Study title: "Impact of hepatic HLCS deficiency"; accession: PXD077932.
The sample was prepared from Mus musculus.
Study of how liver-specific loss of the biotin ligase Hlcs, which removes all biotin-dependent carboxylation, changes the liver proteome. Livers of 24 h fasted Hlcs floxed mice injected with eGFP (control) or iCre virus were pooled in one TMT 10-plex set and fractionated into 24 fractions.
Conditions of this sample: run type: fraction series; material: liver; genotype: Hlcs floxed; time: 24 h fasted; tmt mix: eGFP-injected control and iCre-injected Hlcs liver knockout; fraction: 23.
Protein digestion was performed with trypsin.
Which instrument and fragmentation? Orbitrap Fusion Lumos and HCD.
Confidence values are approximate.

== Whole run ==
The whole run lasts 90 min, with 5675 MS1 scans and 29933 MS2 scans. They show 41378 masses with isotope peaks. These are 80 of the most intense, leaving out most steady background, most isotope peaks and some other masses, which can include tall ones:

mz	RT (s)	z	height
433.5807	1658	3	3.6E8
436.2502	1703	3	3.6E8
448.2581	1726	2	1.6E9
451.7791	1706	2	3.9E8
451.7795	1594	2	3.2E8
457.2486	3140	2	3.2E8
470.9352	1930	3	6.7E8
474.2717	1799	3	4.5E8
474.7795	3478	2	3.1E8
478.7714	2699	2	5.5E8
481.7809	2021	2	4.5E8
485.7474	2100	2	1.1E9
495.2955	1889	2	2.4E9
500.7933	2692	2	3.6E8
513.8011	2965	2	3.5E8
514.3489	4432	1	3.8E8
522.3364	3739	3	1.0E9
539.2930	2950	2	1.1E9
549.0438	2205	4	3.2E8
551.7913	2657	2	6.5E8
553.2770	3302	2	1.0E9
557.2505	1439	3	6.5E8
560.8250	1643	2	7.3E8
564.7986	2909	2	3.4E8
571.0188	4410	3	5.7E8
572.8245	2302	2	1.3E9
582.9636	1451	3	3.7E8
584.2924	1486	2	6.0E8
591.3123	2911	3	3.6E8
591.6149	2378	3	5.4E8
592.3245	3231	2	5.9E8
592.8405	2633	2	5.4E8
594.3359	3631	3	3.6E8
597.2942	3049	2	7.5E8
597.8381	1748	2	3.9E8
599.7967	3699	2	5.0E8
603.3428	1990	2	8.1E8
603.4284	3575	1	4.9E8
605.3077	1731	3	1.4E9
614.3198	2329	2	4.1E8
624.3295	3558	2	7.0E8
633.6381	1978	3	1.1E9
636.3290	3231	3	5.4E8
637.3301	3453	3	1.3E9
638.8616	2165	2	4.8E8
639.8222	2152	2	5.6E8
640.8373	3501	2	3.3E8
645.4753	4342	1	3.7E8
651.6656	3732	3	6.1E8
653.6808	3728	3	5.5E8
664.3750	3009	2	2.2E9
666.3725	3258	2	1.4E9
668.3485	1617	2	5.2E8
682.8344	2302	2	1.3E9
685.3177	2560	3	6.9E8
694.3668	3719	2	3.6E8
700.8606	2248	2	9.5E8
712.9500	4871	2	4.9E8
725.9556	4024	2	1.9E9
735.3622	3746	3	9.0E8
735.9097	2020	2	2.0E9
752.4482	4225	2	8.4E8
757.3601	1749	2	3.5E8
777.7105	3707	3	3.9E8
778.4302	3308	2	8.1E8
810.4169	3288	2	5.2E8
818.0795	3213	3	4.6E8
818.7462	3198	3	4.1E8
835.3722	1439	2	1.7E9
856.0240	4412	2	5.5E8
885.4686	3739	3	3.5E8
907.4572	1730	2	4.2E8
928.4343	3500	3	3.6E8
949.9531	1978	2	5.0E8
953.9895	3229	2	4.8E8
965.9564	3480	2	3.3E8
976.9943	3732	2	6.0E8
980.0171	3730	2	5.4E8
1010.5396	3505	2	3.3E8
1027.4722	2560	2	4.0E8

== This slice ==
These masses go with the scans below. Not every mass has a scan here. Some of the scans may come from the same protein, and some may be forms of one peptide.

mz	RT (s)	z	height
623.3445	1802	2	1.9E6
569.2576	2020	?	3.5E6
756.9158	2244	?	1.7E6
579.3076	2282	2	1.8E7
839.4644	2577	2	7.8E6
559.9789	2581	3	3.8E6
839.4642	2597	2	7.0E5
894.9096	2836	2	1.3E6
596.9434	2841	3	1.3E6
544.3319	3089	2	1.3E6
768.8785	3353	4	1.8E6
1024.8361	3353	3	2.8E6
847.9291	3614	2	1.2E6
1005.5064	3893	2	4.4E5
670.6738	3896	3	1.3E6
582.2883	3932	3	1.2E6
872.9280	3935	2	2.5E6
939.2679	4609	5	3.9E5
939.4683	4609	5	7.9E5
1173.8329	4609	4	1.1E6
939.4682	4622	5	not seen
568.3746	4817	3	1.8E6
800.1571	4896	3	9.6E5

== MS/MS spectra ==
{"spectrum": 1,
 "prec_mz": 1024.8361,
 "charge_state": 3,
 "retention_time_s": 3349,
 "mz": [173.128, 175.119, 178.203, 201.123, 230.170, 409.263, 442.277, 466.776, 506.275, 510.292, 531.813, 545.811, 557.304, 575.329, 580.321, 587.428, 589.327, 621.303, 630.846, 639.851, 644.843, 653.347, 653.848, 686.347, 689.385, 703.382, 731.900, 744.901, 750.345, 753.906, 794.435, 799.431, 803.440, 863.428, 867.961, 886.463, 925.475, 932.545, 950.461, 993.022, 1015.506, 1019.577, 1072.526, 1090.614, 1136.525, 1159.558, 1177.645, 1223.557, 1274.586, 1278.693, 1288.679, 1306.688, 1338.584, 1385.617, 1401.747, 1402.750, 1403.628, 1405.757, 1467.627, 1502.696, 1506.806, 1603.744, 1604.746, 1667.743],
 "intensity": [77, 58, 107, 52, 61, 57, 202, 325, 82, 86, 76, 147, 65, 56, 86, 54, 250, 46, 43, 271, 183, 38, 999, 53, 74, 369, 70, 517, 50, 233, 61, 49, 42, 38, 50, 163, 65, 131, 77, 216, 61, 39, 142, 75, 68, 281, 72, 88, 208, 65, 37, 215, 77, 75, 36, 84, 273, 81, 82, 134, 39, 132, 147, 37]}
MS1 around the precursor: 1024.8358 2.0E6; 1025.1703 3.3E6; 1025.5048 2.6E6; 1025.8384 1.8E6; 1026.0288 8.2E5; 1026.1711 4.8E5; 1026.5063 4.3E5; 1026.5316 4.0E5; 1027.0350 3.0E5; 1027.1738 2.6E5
Fragment ions:
mz,ion
175.12,y1 +R
506.28,y4 +LM(ox)A
621.30,y5 +D
750.35,y6 +E
863.43,y7 +L
950.46,y8 +S
1136.53,y10 +GE
1223.56,y11 +S
1338.58,y12 +D
1467.63,y13 +E
1667.74,y15 +TV
587.43,b1 +(tmt)-K(tmt)
409.26,b3++ +TE
932.55,b4 +D
466.78,b4++
1019.58,b5 +S
510.29,b5++
1090.61,b6 +A
545.81,b6++
1177.65,b7 +S
589.33,b7++
1306.69,b8 +E
653.85,b8++
1405.76,b9 +V
703.38,b9++
1506.81,b10 +T
753.91,b10++
803.44,b11++ +V
867.96,b12++ +E
925.48,b13++ +D
442.28,y4-CH4SO
557.30,y5-CH4SO
686.35,y6-CH4SO
799.43,y7-CH4SO
886.46,y8-CH4SO
1015.51,y9-CH4SO
1072.53,y10-CH4SO
1159.56,y11-CH4SO
1274.59,y12-CH4SO
1403.63,y13-CH4SO
1502.70,y14-CH4SO
1603.74,y15-CH4SO
580.32,b7-H2O++
1288.68,b8-H2O
644.84,b8-H2O++
744.90,b10-H2O++
794.44,b11-H2O++
1278.69,a8
173.13,internal VT-CO
201.12,internal VT
230.17,cleaved tag
1604.75,y15-CH4SO M+1
First choice: (tmt)-K(tmt)TEDSASEVTVEDSGESLEDLM(ox)AR (0.99)
From: Ubiquitin-like modifier-activating enzyme 5 (Uba5, Q8VE47)

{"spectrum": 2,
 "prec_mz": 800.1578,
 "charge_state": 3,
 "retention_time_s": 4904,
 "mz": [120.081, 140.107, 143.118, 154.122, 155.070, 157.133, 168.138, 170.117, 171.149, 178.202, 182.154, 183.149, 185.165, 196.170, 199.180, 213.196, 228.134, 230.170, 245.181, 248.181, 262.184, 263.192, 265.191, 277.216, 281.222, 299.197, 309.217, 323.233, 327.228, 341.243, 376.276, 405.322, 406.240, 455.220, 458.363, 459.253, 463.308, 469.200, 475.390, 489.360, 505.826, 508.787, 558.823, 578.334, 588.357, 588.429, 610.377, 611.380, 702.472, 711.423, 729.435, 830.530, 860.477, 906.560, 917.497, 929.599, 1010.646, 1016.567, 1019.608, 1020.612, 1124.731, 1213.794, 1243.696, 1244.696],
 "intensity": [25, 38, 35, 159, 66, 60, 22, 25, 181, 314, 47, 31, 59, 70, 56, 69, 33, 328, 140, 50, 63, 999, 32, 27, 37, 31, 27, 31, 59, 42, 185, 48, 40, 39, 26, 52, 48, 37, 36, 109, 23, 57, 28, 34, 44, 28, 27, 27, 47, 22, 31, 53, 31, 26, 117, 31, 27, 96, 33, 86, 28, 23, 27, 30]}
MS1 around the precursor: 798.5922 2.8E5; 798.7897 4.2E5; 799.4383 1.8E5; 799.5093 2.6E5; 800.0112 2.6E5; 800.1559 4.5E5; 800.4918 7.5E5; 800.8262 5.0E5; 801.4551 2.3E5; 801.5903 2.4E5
Fragment ions:
mz,ion
376.28,y1 +K(tmt)
489.36,y2 +L
245.18,y2++
588.43,y3 +V
702.47,y4 +N
830.53,y5 +Q
929.60,y6 +V
729.44,b5
860.48,b6 +M
917.50,b7 +G
1016.57,b8 +V
1243.70,b11 +VAG
610.38,b4-H2O
711.42,b5-H2O
230.17,cleaved tag
1244.70,b11 M+1
First choice: (tmt)-SLPTTMGVVAGILVQNVLK(tmt) (0.99)
From: Ubiquitin-like modifier-activating enzyme 5 (Uba5, Q8VE47)

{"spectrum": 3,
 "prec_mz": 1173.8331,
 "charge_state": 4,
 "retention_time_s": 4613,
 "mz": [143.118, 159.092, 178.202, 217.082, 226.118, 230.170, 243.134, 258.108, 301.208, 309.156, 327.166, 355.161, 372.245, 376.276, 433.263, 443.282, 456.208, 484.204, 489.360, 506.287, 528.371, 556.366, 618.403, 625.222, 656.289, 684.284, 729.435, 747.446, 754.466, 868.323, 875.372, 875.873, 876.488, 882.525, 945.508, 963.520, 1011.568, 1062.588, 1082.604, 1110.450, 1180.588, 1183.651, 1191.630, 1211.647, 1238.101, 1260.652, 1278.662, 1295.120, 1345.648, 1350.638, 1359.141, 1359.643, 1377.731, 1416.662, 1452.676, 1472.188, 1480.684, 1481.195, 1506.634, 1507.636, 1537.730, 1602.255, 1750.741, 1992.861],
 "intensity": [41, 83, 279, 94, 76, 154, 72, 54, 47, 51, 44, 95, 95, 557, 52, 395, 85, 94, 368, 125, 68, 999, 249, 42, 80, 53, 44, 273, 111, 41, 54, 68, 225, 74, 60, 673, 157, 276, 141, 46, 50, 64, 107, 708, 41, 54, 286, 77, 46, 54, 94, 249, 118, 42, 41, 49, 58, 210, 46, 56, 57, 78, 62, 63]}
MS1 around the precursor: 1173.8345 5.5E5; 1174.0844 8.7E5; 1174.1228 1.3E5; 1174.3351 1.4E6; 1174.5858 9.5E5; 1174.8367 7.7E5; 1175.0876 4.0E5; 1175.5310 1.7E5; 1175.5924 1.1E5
Fragment ions:
mz,ion
376.28,y1 +K(tmt)
489.36,y2 +L
618.40,y3 +E
747.45,y4 +E
876.49,y5 +E
963.52,y6 +S
1062.59,y7 +V
1191.63,y8 +E
1278.66,y9 +S
1377.73,y10 +V
301.21,b1 +(tmt)-A
372.25,b2 +A
443.28,b3 +A
556.37,b4 +L
754.47,b6 +PT
882.53,b7 +Q
1011.57,b8 +E
1082.60,b9 +A
1211.65,b10 +E
1359.14,b23++
1480.68,b25++ +WG
729.44,y4-H2O
945.51,y6-H2O
1260.65,y9-H2O
1350.64,b23-NH3++
1472.19,b25-NH3++
528.37,a4
1183.65,a10
217.08,internal SE
226.12,internal PQ
243.13,internal IE
258.11,internal QE
309.16,internal PTQ-H2O
327.17,internal PTQ
355.16,internal EPQ
456.21,internal PTQE
484.20,internal EPQE
656.29,internal PTQEAE
684.28,internal PQEEAE
159.09,imm(W)
230.17,cleaved tag
1359.64,b23++ M+1
First choice: (tmt)-AAALPTQEAEPQEEAEVVHEDNEWGIELVSEVSEEELK(tmt) (0.99)
From: Ubiquitin-like modifier-activating enzyme 5 (Uba5, Q8VE47)

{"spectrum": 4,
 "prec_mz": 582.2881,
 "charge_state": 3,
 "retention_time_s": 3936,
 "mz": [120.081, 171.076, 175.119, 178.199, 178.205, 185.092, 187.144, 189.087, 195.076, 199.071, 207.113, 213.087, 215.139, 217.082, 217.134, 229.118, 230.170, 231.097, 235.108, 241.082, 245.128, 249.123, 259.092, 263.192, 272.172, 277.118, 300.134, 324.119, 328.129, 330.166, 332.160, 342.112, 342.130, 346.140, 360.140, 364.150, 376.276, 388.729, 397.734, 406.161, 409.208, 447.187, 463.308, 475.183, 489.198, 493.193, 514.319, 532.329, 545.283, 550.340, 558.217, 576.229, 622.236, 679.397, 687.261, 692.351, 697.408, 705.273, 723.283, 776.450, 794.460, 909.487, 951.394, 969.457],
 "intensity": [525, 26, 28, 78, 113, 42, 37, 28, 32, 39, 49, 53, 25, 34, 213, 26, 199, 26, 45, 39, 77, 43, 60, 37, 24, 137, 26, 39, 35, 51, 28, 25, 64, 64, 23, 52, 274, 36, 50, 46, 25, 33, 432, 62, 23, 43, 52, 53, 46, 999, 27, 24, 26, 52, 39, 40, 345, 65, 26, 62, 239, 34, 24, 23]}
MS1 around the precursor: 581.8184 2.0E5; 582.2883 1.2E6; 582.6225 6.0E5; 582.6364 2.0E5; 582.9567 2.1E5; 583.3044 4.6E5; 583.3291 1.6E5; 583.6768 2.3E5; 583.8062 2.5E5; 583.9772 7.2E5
Fragment ions:
mz,ion
376.28,y1 +K(tmt)
463.31,y2 +S
550.34,y3 +S
697.41,y4 +F
794.46,y5 +P
397.73,y5++
909.49,y6 +D
217.08,b2 +ES
364.15,b3 +F
493.19,b4 +E
622.24,b5 +E
723.28,b6 +T
951.39,b8 +LD
532.33,y3-H2O
679.40,y4-H2O
776.45,y5-H2O
388.73,y5-H2O++
199.07,b2-H2O
346.14,b3-H2O
475.18,b4-H2O
705.27,b6-H2O
189.09,a2
185.09,internal DP-CO
187.14,internal TL-CO
207.11,internal SF-CO
213.09,internal DP
215.14,internal TL
217.13,internal PF-CO
229.12,internal LD
231.10,internal ET
235.11,internal SF
241.08,internal EE-H2O
245.13,internal PF
249.12,internal FE-CO
259.09,internal EE
277.12,internal FE
330.17,internal TLD
332.16,internal PFS
342.13,internal EET-H2O
360.14,internal EET
406.16,internal FEE
447.19,internal DPFS
120.08,imm(F)
230.17,cleaved tag
First choice: ESFEETLDPFSSK(tmt) (0.99)
From: Coagulation factor XIII A chain (F13a1, Q8BH61)

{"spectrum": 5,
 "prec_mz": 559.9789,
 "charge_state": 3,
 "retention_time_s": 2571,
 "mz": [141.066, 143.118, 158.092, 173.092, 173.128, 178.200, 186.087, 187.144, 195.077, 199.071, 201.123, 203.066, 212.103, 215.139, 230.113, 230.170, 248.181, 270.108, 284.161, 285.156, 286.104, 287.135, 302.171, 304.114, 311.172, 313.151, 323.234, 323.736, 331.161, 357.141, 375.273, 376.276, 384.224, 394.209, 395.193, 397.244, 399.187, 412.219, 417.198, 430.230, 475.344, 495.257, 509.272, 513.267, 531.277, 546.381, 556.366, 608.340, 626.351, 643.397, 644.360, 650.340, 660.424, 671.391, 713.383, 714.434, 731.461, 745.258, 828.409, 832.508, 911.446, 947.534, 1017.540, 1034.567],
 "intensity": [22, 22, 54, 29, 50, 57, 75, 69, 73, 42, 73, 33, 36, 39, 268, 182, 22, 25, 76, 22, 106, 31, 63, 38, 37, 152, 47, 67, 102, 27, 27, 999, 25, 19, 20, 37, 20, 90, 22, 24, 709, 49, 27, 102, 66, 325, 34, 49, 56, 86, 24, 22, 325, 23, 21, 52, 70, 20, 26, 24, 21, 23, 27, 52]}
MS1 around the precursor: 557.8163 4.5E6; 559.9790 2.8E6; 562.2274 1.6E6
Fragment ions:
mz,ion
376.28,y1 +K(tmt)
475.34,y2 +V
546.38,y3 +A
660.42,y4 +N
731.46,y5 +A
832.51,y6 +T
947.53,y7 +D
1034.57,y8 +S
230.11,b2 +TQ
331.16,b3 +T
430.23,b4 +V
531.28,b5 +T
644.36,b6 +I
643.40,y4-NH3
714.43,y5-NH3
1017.54,y8-NH3
509.27,y8-NH3++
212.10,b2-H2O
313.15,b3-H2O
412.22,b4-H2O
513.27,b5-H2O
626.35,b6-H2O
713.38,b7-H2O
828.41,b8-H2O
158.09,internal AN-CO
173.09,internal TA
173.13,internal TV-CO
186.09,internal AN
187.14,internal TI-CO
201.12,internal TV
203.07,internal SD
215.14,internal TI
284.16,internal TVT-H2O
285.16,internal NAV
286.10,internal SDT-H2O
287.14,internal TAN
302.17,internal TVT
304.11,internal SDT
417.20,internal TISD
230.17,cleaved tag
First choice: TQTVTISDTANAVK(tmt) (0.99)
From: Protein 4.1 (Epb41, P48193)

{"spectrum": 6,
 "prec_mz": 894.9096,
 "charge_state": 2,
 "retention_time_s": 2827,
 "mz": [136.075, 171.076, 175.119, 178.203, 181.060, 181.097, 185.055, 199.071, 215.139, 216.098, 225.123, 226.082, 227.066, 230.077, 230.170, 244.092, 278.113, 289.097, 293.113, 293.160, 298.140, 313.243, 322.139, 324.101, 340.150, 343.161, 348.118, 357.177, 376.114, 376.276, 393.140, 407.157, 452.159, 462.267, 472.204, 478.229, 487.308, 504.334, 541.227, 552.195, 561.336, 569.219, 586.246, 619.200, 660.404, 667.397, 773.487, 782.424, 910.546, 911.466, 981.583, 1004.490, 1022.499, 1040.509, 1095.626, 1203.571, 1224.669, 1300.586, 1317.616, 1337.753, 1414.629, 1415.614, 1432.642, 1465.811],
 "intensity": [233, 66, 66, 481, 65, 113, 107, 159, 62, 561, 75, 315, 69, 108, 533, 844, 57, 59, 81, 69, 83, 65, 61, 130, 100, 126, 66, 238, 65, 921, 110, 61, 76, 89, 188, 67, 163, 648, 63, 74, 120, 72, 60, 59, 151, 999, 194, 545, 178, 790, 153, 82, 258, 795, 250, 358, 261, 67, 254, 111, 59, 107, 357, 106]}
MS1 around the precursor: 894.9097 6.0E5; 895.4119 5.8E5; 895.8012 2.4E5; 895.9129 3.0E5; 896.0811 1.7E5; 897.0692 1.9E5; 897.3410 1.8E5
Fragment ions:
mz,ion
376.28,y1 +K(tmt)
504.33,y2 +Q
667.40,y3 +Y
782.42,y4 +D
911.47,y5 +E
1040.51,y6 +E
1203.57,y7 +Y
1317.62,y8 +N
1432.64,y9 +D
244.09,b2 +NE
357.18,b3 +I
472.20,b4 +D
586.25,b5 +N
487.31,y2-NH3
1022.50,y6-H2O
1300.59,y8-NH3
1414.63,y9-H2O
1415.61,y9-NH3
226.08,b2-H2O
227.07,b2-NH3
340.15,b3-NH3
569.22,b5-NH3
216.10,a2
230.08,internal DN
278.11,internal NY
293.11,internal YE
343.16,internal IDN
393.14,internal DNY
407.16,internal NYE
136.08,imm(Y)
230.17,cleaved tag
First choice: NEIDNYEEDYQK(tmt) (0.99)
From: Spectrin beta chain, non-erythrocytic 1 (Sptbn1, Q62261)

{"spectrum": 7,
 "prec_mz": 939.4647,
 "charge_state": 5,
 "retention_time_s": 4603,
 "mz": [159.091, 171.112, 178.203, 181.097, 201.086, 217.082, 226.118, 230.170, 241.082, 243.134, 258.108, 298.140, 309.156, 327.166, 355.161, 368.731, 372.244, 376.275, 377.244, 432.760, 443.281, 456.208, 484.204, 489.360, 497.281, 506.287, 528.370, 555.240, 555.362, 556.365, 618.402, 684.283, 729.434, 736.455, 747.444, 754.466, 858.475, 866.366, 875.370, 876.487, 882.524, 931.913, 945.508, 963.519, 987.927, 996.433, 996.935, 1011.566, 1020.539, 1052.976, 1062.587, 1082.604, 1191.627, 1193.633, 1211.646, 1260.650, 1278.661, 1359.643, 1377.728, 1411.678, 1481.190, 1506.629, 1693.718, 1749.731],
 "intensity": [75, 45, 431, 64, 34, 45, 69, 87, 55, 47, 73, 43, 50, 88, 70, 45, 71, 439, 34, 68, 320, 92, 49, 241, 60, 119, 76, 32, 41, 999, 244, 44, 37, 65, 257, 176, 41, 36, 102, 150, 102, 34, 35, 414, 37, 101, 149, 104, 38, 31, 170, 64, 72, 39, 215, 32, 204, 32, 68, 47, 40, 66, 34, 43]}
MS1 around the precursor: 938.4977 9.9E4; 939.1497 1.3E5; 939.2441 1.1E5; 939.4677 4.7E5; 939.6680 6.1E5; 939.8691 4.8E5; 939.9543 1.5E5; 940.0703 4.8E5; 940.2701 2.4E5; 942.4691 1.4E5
Relative to scan 3, this peptide measures about 0.98 Da heavier. The peaks in common include scan 3's y3, y4, y5, y6, y7, y8, y9 and y10. Shifted by that mass, divided by the ion's charge: scan 3's b23++ to 1359.64, b25++ to 1481.19.
Fragment ions:
mz,ion
376.28,y1 +K(tmt)
489.36,y2 +L
618.40,y3 +E
747.44,y4 +E
876.49,y5 +E
963.52,y6 +S
1062.59,y7 +V
1191.63,y8 +E
1278.66,y9 +S
1377.73,y10 +V
372.24,b2 +(tmt)-AA
443.28,b3 +A
556.37,b4 +L
754.47,b6 +PT
882.52,b7 +Q
1011.57,b8 +E
1082.60,b9 +A
1211.65,b10 +E
1359.64,b23++
1481.19,b25++ +WG
729.43,y4-H2O
858.48,y5-H2O
945.51,y6-H2O
1260.65,y9-H2O
736.46,b6-H2O
1193.63,b10-H2O
528.37,a4
171.11,internal GI
201.09,internal EA
217.08,internal SE
226.12,internal PQ
243.13,internal IE
258.11,internal QE
298.14,internal AEP
309.16,internal PTQ-H2O
327.17,internal PTQ
355.16,internal EPQ
456.21,internal PTQE
484.20,internal EPQE
555.24,internal PQEEA
684.28,internal PQEEAE
159.09,imm(W)
230.17,cleaved tag
First choice: (tmt)-AAALPTQEAEPQEEAEVVHEDN(deam)EWGIELVSEVSEEELK(tmt) (0.70) / (tmt)-AAALPTQEAEPQ(deam)EEAEVVHEDNEWGIELVSEVSEEELK(tmt) (0.20)
From: Ubiquitin-like modifier-activating enzyme 5 (Uba5, Q8VE47)

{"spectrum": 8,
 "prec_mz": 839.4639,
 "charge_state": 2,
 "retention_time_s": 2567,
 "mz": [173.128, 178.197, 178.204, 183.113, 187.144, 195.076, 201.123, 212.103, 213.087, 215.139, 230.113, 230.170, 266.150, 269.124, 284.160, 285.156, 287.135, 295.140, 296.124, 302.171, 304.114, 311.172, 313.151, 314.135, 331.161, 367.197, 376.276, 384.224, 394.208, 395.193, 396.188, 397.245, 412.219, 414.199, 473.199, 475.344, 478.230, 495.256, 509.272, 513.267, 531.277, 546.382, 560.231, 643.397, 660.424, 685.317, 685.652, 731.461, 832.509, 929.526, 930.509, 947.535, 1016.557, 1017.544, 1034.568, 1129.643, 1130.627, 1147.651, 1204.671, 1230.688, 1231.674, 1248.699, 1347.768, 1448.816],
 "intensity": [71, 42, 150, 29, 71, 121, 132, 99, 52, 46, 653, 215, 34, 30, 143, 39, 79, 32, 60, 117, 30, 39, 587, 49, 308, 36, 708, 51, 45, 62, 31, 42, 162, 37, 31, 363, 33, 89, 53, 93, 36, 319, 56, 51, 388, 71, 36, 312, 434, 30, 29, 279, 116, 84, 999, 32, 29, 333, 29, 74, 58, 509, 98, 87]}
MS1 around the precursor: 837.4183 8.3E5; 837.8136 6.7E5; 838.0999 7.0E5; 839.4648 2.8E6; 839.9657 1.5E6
The same neutral mass as scan 5, at another charge and at about the same time. Shared peaks include that scan's y1, y2, y3, y4, y5, y6, y7 and y8.
Fragment ions:
mz,ion
376.28,y1 +K(tmt)
475.34,y2 +V
546.38,y3 +A
660.42,y4 +N
731.46,y5 +A
832.51,y6 +T
947.54,y7 +D
1034.57,y8 +S
1147.65,y9 +I
1248.70,y10 +T
1347.77,y11 +V
1448.82,y12 +T
230.11,b2 +TQ
331.16,b3 +T
531.28,b5 +VT
643.40,y4-NH3
929.53,y7-H2O
930.51,y7-NH3
1016.56,y8-H2O
1017.54,y8-NH3
509.27,y8-NH3++
1129.64,y9-H2O
1130.63,y9-NH3
1230.69,y10-H2O
1231.67,y10-NH3
212.10,b2-H2O
213.09,b2-NH3
313.15,b3-H2O
314.14,b3-NH3
412.22,b4-H2O
513.27,b5-H2O
173.13,internal TV-CO
183.11,internal TV-H2O
187.14,internal TI-CO
201.12,internal TV
215.14,internal TI
269.12,internal TAN-H2O
284.16,internal TVT-H2O
285.16,internal NAV
287.14,internal TAN
302.17,internal TVT
304.11,internal SDT
230.17,cleaved tag
First choice: TQTVTISDTANAVK(tmt) (0.99)
From: Protein 4.1 (Epb41, P48193)

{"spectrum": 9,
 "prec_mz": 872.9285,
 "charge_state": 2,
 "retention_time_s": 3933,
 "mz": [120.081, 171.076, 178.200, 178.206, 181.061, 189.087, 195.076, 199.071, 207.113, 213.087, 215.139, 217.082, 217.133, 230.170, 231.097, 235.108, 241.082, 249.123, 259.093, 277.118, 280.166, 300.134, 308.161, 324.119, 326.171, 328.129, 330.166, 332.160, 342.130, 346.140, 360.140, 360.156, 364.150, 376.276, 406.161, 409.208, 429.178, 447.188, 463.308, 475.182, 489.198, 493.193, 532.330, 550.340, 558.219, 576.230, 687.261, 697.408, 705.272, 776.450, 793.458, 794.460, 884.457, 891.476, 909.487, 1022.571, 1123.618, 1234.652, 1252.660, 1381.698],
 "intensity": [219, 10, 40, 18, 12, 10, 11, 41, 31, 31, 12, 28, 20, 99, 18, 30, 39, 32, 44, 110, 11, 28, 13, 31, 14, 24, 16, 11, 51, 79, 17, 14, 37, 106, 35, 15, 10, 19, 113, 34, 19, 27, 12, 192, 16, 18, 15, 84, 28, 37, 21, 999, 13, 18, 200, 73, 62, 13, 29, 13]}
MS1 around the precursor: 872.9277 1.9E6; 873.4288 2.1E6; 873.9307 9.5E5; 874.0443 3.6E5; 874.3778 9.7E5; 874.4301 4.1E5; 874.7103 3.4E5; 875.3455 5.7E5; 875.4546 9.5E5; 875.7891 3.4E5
Same neutral mass as scan 4, at another charge and at about the same time. Shared peaks include that scan's b3, b4, y1, y2, y3, y4, y5 and y6.
Fragment ions:
mz,ion
376.28,y1 +K(tmt)
463.31,y2 +S
550.34,y3 +S
697.41,y4 +F
794.46,y5 +P
909.49,y6 +D
1022.57,y7 +L
1123.62,y8 +T
1252.66,y9 +E
1381.70,y10 +E
217.08,b2 +ES
364.15,b3 +F
493.19,b4 +E
532.33,y3-H2O
776.45,y5-H2O
891.48,y6-H2O
1234.65,y9-H2O
199.07,b2-H2O
346.14,b3-H2O
475.18,b4-H2O
705.27,b6-H2O
189.09,a2
207.11,internal SF-CO
213.09,internal DP
215.14,internal TL
231.10,internal ET
235.11,internal SF
241.08,internal EE-H2O
249.12,internal FE-CO
259.09,internal EE
277.12,internal FE
326.17,internal LDP
330.17,internal TLD
332.16,internal PFS
342.13,internal EET-H2O
360.14,internal EET
360.16,internal DPF
406.16,internal FEE
447.19,internal DPFS
120.08,imm(F)
230.17,cleaved tag
First choice: ESFEETLDPFSSK(tmt) (0.99)
From: Coagulation factor XIII A chain (F13a1, Q8BH61)

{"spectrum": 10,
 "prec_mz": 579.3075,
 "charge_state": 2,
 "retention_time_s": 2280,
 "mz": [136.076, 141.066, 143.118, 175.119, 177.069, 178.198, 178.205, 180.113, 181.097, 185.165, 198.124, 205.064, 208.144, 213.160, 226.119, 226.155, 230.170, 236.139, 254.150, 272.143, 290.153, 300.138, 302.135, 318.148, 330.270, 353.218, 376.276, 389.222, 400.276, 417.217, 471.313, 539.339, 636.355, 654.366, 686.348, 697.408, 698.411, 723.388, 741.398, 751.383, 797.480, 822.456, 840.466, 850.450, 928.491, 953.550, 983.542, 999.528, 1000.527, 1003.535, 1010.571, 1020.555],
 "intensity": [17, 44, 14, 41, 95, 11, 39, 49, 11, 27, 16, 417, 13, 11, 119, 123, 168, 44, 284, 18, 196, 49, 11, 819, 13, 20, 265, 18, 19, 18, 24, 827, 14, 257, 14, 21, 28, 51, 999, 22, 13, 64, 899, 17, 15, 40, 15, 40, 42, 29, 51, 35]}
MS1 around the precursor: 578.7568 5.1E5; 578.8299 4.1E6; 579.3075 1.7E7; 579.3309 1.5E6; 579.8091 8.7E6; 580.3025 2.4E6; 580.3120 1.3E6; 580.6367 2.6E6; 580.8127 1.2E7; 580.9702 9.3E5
Fragment ions:
mz,ion
376.28,y1 +K(tmt)
539.34,y2 +Y
654.37,y3 +D
741.40,y4 +S
840.47,y5 +V
953.55,y6 +I
1010.57,y7 +G
205.06,b2 +M(ox)G
318.15,b3 +I
417.22,b4 +V
636.36,y3-H2O
723.39,y4-H2O
822.46,y5-H2O
141.07,b2-CH4SO
254.15,b3-CH4SO
300.14,b3-H2O
353.22,b4-CH4SO
177.07,a2
290.15,a3
389.22,a4
185.17,internal IV-CO
213.16,internal IV
302.14,internal VSD
136.08,imm(Y)
230.17,cleaved tag
First choice: M(ox)GIVSDYK(tmt) (0.99)
From: Ubiquitin-like modifier-activating enzyme 5 (Uba5, Q8VE47)

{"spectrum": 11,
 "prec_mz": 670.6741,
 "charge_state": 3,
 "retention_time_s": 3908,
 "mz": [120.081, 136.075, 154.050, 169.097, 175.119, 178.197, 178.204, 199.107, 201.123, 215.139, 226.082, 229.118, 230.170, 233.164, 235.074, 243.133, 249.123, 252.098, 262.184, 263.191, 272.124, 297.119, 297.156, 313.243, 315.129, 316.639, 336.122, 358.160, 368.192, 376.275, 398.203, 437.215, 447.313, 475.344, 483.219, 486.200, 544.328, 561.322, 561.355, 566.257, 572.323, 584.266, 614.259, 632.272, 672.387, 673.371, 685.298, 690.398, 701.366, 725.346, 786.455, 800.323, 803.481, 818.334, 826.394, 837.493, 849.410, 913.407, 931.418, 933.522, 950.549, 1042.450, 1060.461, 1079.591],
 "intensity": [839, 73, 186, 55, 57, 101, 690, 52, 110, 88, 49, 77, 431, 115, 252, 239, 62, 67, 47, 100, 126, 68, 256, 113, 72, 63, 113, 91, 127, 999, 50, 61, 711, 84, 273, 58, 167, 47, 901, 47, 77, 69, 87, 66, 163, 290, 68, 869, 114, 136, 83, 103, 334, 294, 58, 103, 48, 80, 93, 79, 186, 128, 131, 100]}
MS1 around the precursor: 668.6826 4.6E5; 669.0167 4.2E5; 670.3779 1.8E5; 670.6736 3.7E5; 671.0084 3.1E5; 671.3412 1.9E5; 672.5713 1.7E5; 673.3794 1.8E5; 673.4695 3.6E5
Fragment ions:
mz,ion
376.28,y1 +K(tmt)
447.31,y2 +A
561.36,y3 +N
690.40,y4 +E
803.48,y5 +L
950.55,y6 +F
1079.59,y7 +E
235.07,b2 +SM(ox)
336.12,b3 +T
632.27,b6 +PAQ
818.33,b8 +AD
931.42,b9 +L
1060.46,b10 +E
544.33,y3-NH3
672.39,y4-H2O
673.37,y4-NH3
786.46,y5-NH3
933.52,y6-NH3
272.12,b3-CH4SO
486.20,b5-H2O
614.26,b6-H2O
685.30,b7-H2O
800.32,b8-H2O
913.41,b9-H2O
1042.45,b10-H2O
169.10,internal PA
199.11,internal TP
201.12,internal DL-CO
215.14,internal LE-CO
229.12,internal DL
243.13,internal LE
297.16,internal PAQ
315.13,internal QAD
358.16,internal DLE
368.19,internal PAQA
398.20,internal TPAQ
483.22,internal PAQAD
120.08,imm(F)
230.17,cleaved tag
First choice: SM(ox)TPAQADLEFLENAK(tmt) (0.99)
From: Protein 4.1 (Epb41, P48193)

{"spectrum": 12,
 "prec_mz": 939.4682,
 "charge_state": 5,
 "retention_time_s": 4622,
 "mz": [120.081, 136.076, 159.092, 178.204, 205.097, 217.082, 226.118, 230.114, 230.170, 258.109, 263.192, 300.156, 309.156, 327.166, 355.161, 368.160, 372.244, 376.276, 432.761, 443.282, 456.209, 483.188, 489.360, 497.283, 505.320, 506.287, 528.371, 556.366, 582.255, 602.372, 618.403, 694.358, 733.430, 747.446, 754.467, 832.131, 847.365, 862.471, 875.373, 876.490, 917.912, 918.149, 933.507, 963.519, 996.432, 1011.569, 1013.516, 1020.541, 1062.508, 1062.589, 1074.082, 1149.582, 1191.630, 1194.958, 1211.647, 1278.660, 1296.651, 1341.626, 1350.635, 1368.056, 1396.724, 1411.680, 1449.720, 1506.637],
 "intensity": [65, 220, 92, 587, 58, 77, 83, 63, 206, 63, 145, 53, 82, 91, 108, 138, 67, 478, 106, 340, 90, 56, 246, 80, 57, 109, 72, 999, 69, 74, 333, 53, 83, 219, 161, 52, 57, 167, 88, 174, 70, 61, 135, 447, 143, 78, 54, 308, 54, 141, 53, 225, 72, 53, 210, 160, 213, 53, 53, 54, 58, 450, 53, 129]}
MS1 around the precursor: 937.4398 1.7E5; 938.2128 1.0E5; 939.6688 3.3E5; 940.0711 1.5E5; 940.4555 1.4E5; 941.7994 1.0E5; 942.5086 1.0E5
Fragment ions:
mz,ion
376.28,y1 +K(tmt)
489.36,y2 +L
618.40,y3 +E
747.45,y4 +E
876.49,y5 +E
963.52,y6 +S
1062.59,y7 +V
1191.63,y8 +E
1278.66,y9 +S
372.24,b2 +(tmt)-AA
443.28,b3 +A
556.37,b4 +L
754.47,b6 +PT
1011.57,b8 +QE
1211.65,b10 +AE
1350.64,b23-NH3++
528.37,a4
217.08,internal SE
226.12,internal PQ
230.11,internal TQ
258.11,internal QE
300.16,internal AEV
309.16,internal PTQ-H2O
327.17,internal PTQ
355.16,internal EPQ
456.21,internal PTQE
159.09,imm(W)
230.17,cleaved tag
First choice: (tmt)-AAALPTQEAEPQEEAEVVHEDNEWGIELVSEVSEEELK(tmt) at M+1 (0.85)
From: Ubiquitin-like modifier-activating enzyme 5 (Uba5, Q8VE47)

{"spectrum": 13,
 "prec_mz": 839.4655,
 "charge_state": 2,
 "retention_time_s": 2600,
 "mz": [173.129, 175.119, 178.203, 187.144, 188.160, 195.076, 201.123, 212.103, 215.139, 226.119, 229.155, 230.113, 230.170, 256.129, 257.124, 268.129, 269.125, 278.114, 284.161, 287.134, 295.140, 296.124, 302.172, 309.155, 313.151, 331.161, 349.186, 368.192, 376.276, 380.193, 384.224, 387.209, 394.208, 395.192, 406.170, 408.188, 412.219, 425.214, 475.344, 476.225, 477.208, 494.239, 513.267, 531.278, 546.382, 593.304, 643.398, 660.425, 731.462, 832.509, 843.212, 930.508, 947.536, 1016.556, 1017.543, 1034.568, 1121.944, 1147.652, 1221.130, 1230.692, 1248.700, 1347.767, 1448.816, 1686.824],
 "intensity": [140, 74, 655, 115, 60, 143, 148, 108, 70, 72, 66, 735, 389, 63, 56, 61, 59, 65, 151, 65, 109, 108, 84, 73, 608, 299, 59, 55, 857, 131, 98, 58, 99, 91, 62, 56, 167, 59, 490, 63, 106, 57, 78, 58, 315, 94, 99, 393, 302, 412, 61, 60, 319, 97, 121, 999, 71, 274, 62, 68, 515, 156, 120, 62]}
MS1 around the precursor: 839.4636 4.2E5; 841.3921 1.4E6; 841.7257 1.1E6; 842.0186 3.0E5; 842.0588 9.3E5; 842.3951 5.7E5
The same neutral mass as scan 5, at another charge and at about the same time. Recurring here: that scan's y1, y2, y3, y4, y5, y6, y7 and y8.
Fragment ions:
mz,ion
376.28,y1 +K(tmt)
475.34,y2 +V
546.38,y3 +A
660.43,y4 +N
731.46,y5 +A
832.51,y6 +T
947.54,y7 +D
1034.57,y8 +S
1147.65,y9 +I
1248.70,y10 +T
1347.77,y11 +V
1448.82,y12 +T
230.11,b2 +TQ
331.16,b3 +T
531.28,b5 +VT
643.40,y4-NH3
930.51,y7-NH3
1016.56,y8-H2O
1017.54,y8-NH3
1230.69,y10-H2O
212.10,b2-H2O
313.15,b3-H2O
412.22,b4-H2O
513.27,b5-H2O
173.13,internal TV-CO
187.14,internal TI-CO
201.12,internal TV
215.14,internal TI
257.12,internal ANA
269.13,internal TAN-H2O
284.16,internal TVT-H2O
287.13,internal TAN
302.17,internal TVT
230.17,cleaved tag
First choice: TQTVTISDTANAVK(tmt) (0.99)
From: Protein 4.1 (Epb41, P48193)

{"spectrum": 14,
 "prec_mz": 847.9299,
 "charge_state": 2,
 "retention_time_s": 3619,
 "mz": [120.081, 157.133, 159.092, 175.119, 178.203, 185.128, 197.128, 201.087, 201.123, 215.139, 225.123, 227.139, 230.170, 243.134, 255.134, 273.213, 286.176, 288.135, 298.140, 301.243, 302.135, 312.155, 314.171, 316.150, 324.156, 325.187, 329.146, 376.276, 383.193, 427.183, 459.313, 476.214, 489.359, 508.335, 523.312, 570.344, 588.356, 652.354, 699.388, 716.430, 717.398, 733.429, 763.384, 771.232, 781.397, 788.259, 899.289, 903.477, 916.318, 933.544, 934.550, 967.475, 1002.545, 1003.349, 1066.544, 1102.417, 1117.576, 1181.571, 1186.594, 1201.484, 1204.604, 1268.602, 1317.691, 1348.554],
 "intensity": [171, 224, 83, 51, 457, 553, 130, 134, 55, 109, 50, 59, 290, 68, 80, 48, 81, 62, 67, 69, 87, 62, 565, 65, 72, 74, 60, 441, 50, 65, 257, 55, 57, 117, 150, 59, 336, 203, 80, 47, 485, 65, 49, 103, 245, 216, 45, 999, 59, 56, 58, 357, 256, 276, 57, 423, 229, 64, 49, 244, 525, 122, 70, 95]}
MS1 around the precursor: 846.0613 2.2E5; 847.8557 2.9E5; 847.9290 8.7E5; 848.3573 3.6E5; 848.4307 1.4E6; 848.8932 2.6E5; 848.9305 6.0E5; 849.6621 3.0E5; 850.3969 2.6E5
Fragment ions:
mz,ion
376.28,y1 +K(tmt)
523.31,y2 +M(ox)
652.35,y3 +E
781.40,y4 +E
967.48,y5 +W
1066.54,y6 +V
1181.57,y7 +D
1268.60,y8 +S
185.13,b2 +LA
314.17,b3 +E
459.31,y2-CH4SO
588.36,y3-CH4SO
717.40,y4-CH4SO
763.38,y4-H2O
903.48,y5-CH4SO
1002.55,y6-CH4SO
1117.58,y7-CH4SO
1204.60,y8-CH4SO
1317.69,y9-CH4SO
157.13,a2
286.18,a3
298.14,internal ISD-H2O
302.14,internal SDV
316.15,internal ISD
159.09,imm(W)
230.17,cleaved tag
First choice: LAEISDVWEEM(ox)K(tmt) (0.99)
From: Spectrin beta chain, non-erythrocytic 1 (Sptbn1, Q62261)

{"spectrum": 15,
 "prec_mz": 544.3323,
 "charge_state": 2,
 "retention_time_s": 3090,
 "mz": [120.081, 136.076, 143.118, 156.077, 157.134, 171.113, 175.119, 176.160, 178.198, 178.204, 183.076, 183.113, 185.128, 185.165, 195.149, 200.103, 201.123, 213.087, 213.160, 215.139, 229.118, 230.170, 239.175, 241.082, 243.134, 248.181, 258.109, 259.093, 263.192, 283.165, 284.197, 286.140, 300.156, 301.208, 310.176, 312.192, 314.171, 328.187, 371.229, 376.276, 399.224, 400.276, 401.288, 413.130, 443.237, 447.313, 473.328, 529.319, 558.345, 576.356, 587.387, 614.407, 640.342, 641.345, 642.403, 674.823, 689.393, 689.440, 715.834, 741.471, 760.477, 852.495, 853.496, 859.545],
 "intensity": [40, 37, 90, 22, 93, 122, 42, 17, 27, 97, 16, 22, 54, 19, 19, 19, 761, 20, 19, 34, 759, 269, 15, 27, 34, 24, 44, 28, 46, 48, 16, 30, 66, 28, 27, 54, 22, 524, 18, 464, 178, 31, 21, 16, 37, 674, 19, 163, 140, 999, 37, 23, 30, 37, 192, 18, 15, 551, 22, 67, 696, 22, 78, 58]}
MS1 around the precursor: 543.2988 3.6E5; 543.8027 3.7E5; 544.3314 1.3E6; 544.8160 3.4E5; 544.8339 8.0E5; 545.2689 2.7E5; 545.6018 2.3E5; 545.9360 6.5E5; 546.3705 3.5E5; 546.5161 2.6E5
Fragment ions:
mz,ion
376.28,y1 +K(tmt)
447.31,y2 +A
576.36,y3 +E
689.44,y4 +I
760.48,y5 +A
859.55,y6 +V
229.12,b2 +DL
328.19,b3 +V
399.22,b4 +A
641.35,b6 +IE
558.35,y3-H2O
310.18,b3-H2O
201.12,a2
371.23,a4
143.12,internal VA-CO
157.13,internal AI-CO
171.11,internal VA
185.13,internal AI
185.17,internal LV-CO
213.16,internal LV
215.14,internal IE-CO
243.13,internal IE
284.20,internal LVA
314.17,internal AIE
230.17,cleaved tag
First choice: DLVAIEAK(tmt) (0.99)
From: Spectrin beta chain, non-erythrocytic 1 (Sptbn1, Q62261)

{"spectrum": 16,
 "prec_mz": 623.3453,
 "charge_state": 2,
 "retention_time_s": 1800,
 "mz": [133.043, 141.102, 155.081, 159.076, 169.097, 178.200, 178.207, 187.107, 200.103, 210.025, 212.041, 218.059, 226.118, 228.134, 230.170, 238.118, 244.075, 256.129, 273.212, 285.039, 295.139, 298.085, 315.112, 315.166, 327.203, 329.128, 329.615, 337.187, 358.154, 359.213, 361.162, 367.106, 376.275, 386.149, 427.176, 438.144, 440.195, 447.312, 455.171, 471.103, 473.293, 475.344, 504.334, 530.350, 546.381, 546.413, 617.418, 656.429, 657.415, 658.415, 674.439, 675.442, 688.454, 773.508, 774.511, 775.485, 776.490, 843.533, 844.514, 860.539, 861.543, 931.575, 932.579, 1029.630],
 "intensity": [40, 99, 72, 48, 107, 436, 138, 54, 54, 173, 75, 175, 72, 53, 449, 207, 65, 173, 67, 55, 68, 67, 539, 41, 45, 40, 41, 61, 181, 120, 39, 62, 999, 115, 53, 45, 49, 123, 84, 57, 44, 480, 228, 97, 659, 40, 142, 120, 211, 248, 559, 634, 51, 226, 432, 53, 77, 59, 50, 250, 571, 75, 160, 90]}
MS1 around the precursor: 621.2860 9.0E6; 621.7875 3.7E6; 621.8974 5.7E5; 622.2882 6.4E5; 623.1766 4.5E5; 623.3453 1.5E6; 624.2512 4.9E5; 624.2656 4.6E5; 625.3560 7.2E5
Fragment ions:
mz,ion
376.28,y1 +K(tmt)
475.34,y2 +V
546.38,y3 +A
674.44,y4 +Q
773.51,y5 +V
860.54,y6 +S
931.58,y7 +A
218.06,b2 +C(cam)G
315.11,b3 +P
386.15,b4 +A
656.43,y4-H2O
657.42,y4-NH3
455.17,b5-H2O
133.04,a1
358.15,a4
141.10,internal PA-CO
155.08,internal GP
159.08,internal AS
169.10,internal PA
187.11,internal SV
200.10,internal QA
226.12,internal GPA
228.13,internal VQ
238.12,internal PAS-H2O
256.13,internal PAS
315.17,internal SVQ
230.17,cleaved tag
First choice: C(cam)GPASVQAVK(tmt) (0.99)
From: Coagulation factor XIII A chain (F13a1, Q8BH61)

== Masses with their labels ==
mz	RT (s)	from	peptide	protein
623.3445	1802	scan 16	C(cam)GPASVQAVK(tmt)	F13a1
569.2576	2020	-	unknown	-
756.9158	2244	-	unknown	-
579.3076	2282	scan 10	M(ox)GIVSDYK(tmt)	Uba5
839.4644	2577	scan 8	TQTVTISDTANAVK(tmt)	Epb41
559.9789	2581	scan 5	TQTVTISDTANAVK(tmt)	Epb41
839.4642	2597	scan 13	TQTVTISDTANAVK(tmt)	Epb41
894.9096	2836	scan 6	NEIDNYEEDYQK(tmt)	Sptbn1
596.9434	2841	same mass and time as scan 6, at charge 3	NEIDNYEEDYQK(tmt)	Sptbn1
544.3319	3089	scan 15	DLVAIEAK(tmt)	Sptbn1
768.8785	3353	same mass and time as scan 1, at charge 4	(tmt)-K(tmt)TEDSASEVTVEDSGESLEDLM(ox)AR	Uba5
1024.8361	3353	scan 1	(tmt)-K(tmt)TEDSASEVTVEDSGESLEDLM(ox)AR	Uba5
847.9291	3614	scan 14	LAEISDVWEEM(ox)K(tmt)	Sptbn1
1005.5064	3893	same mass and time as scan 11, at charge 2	SM(ox)TPAQADLEFLENAK(tmt)	Epb41
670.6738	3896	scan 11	SM(ox)TPAQADLEFLENAK(tmt)	Epb41
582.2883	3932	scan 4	ESFEETLDPFSSK(tmt)	F13a1
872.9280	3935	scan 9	ESFEETLDPFSSK(tmt)	F13a1
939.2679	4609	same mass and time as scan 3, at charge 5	(tmt)-AAALPTQEAEPQEEAEVVHEDNEWGIELVSEVSEEELK(tmt)	Uba5
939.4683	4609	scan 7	(tmt)-AAALPTQEAEPQEEAEVVHEDN(deam)EWGIELVSEVSEEELK(tmt) (uncertain)	Uba5
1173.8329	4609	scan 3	(tmt)-AAALPTQEAEPQEEAEVVHEDNEWGIELVSEVSEEELK(tmt)	Uba5
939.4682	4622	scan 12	(tmt)-AAALPTQEAEPQEEAEVVHEDNEWGIELVSEVSEEELK(tmt) at M+1	Uba5
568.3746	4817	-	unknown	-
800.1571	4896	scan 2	(tmt)-SLPTTMGVVAGILVQNVLK(tmt)	Uba5

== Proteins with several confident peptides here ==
- Scans 1, 2, 3, 7, 10 and 12: 4 peptides of Ubiquitin-like modifier-activating enzyme 5 (Uba5, Q8VE47). These scans cover residues 60-67, 251-269, 317-354 and 376-399 of its 403 residues.
- Scans 4, 9 and 16: 2 peptides of Coagulation factor XIII A chain (F13a1, Q8BH61). These scans cover residues 410-419 and 572-584 of its 732 residues.
- Scans 5, 8, 11 and 13: 2 peptides of Protein 4.1 (Epb41, P48193). These scans cover residues 377-392 and 728-741 of its 858 residues.
- Scans 6, 14 and 15: 3 peptides of Spectrin beta chain, non-erythrocytic 1 (Sptbn1, Q62261). These scans cover residues 1004-1011, 1037-1048 and 1109-1120 of its 2363 residues.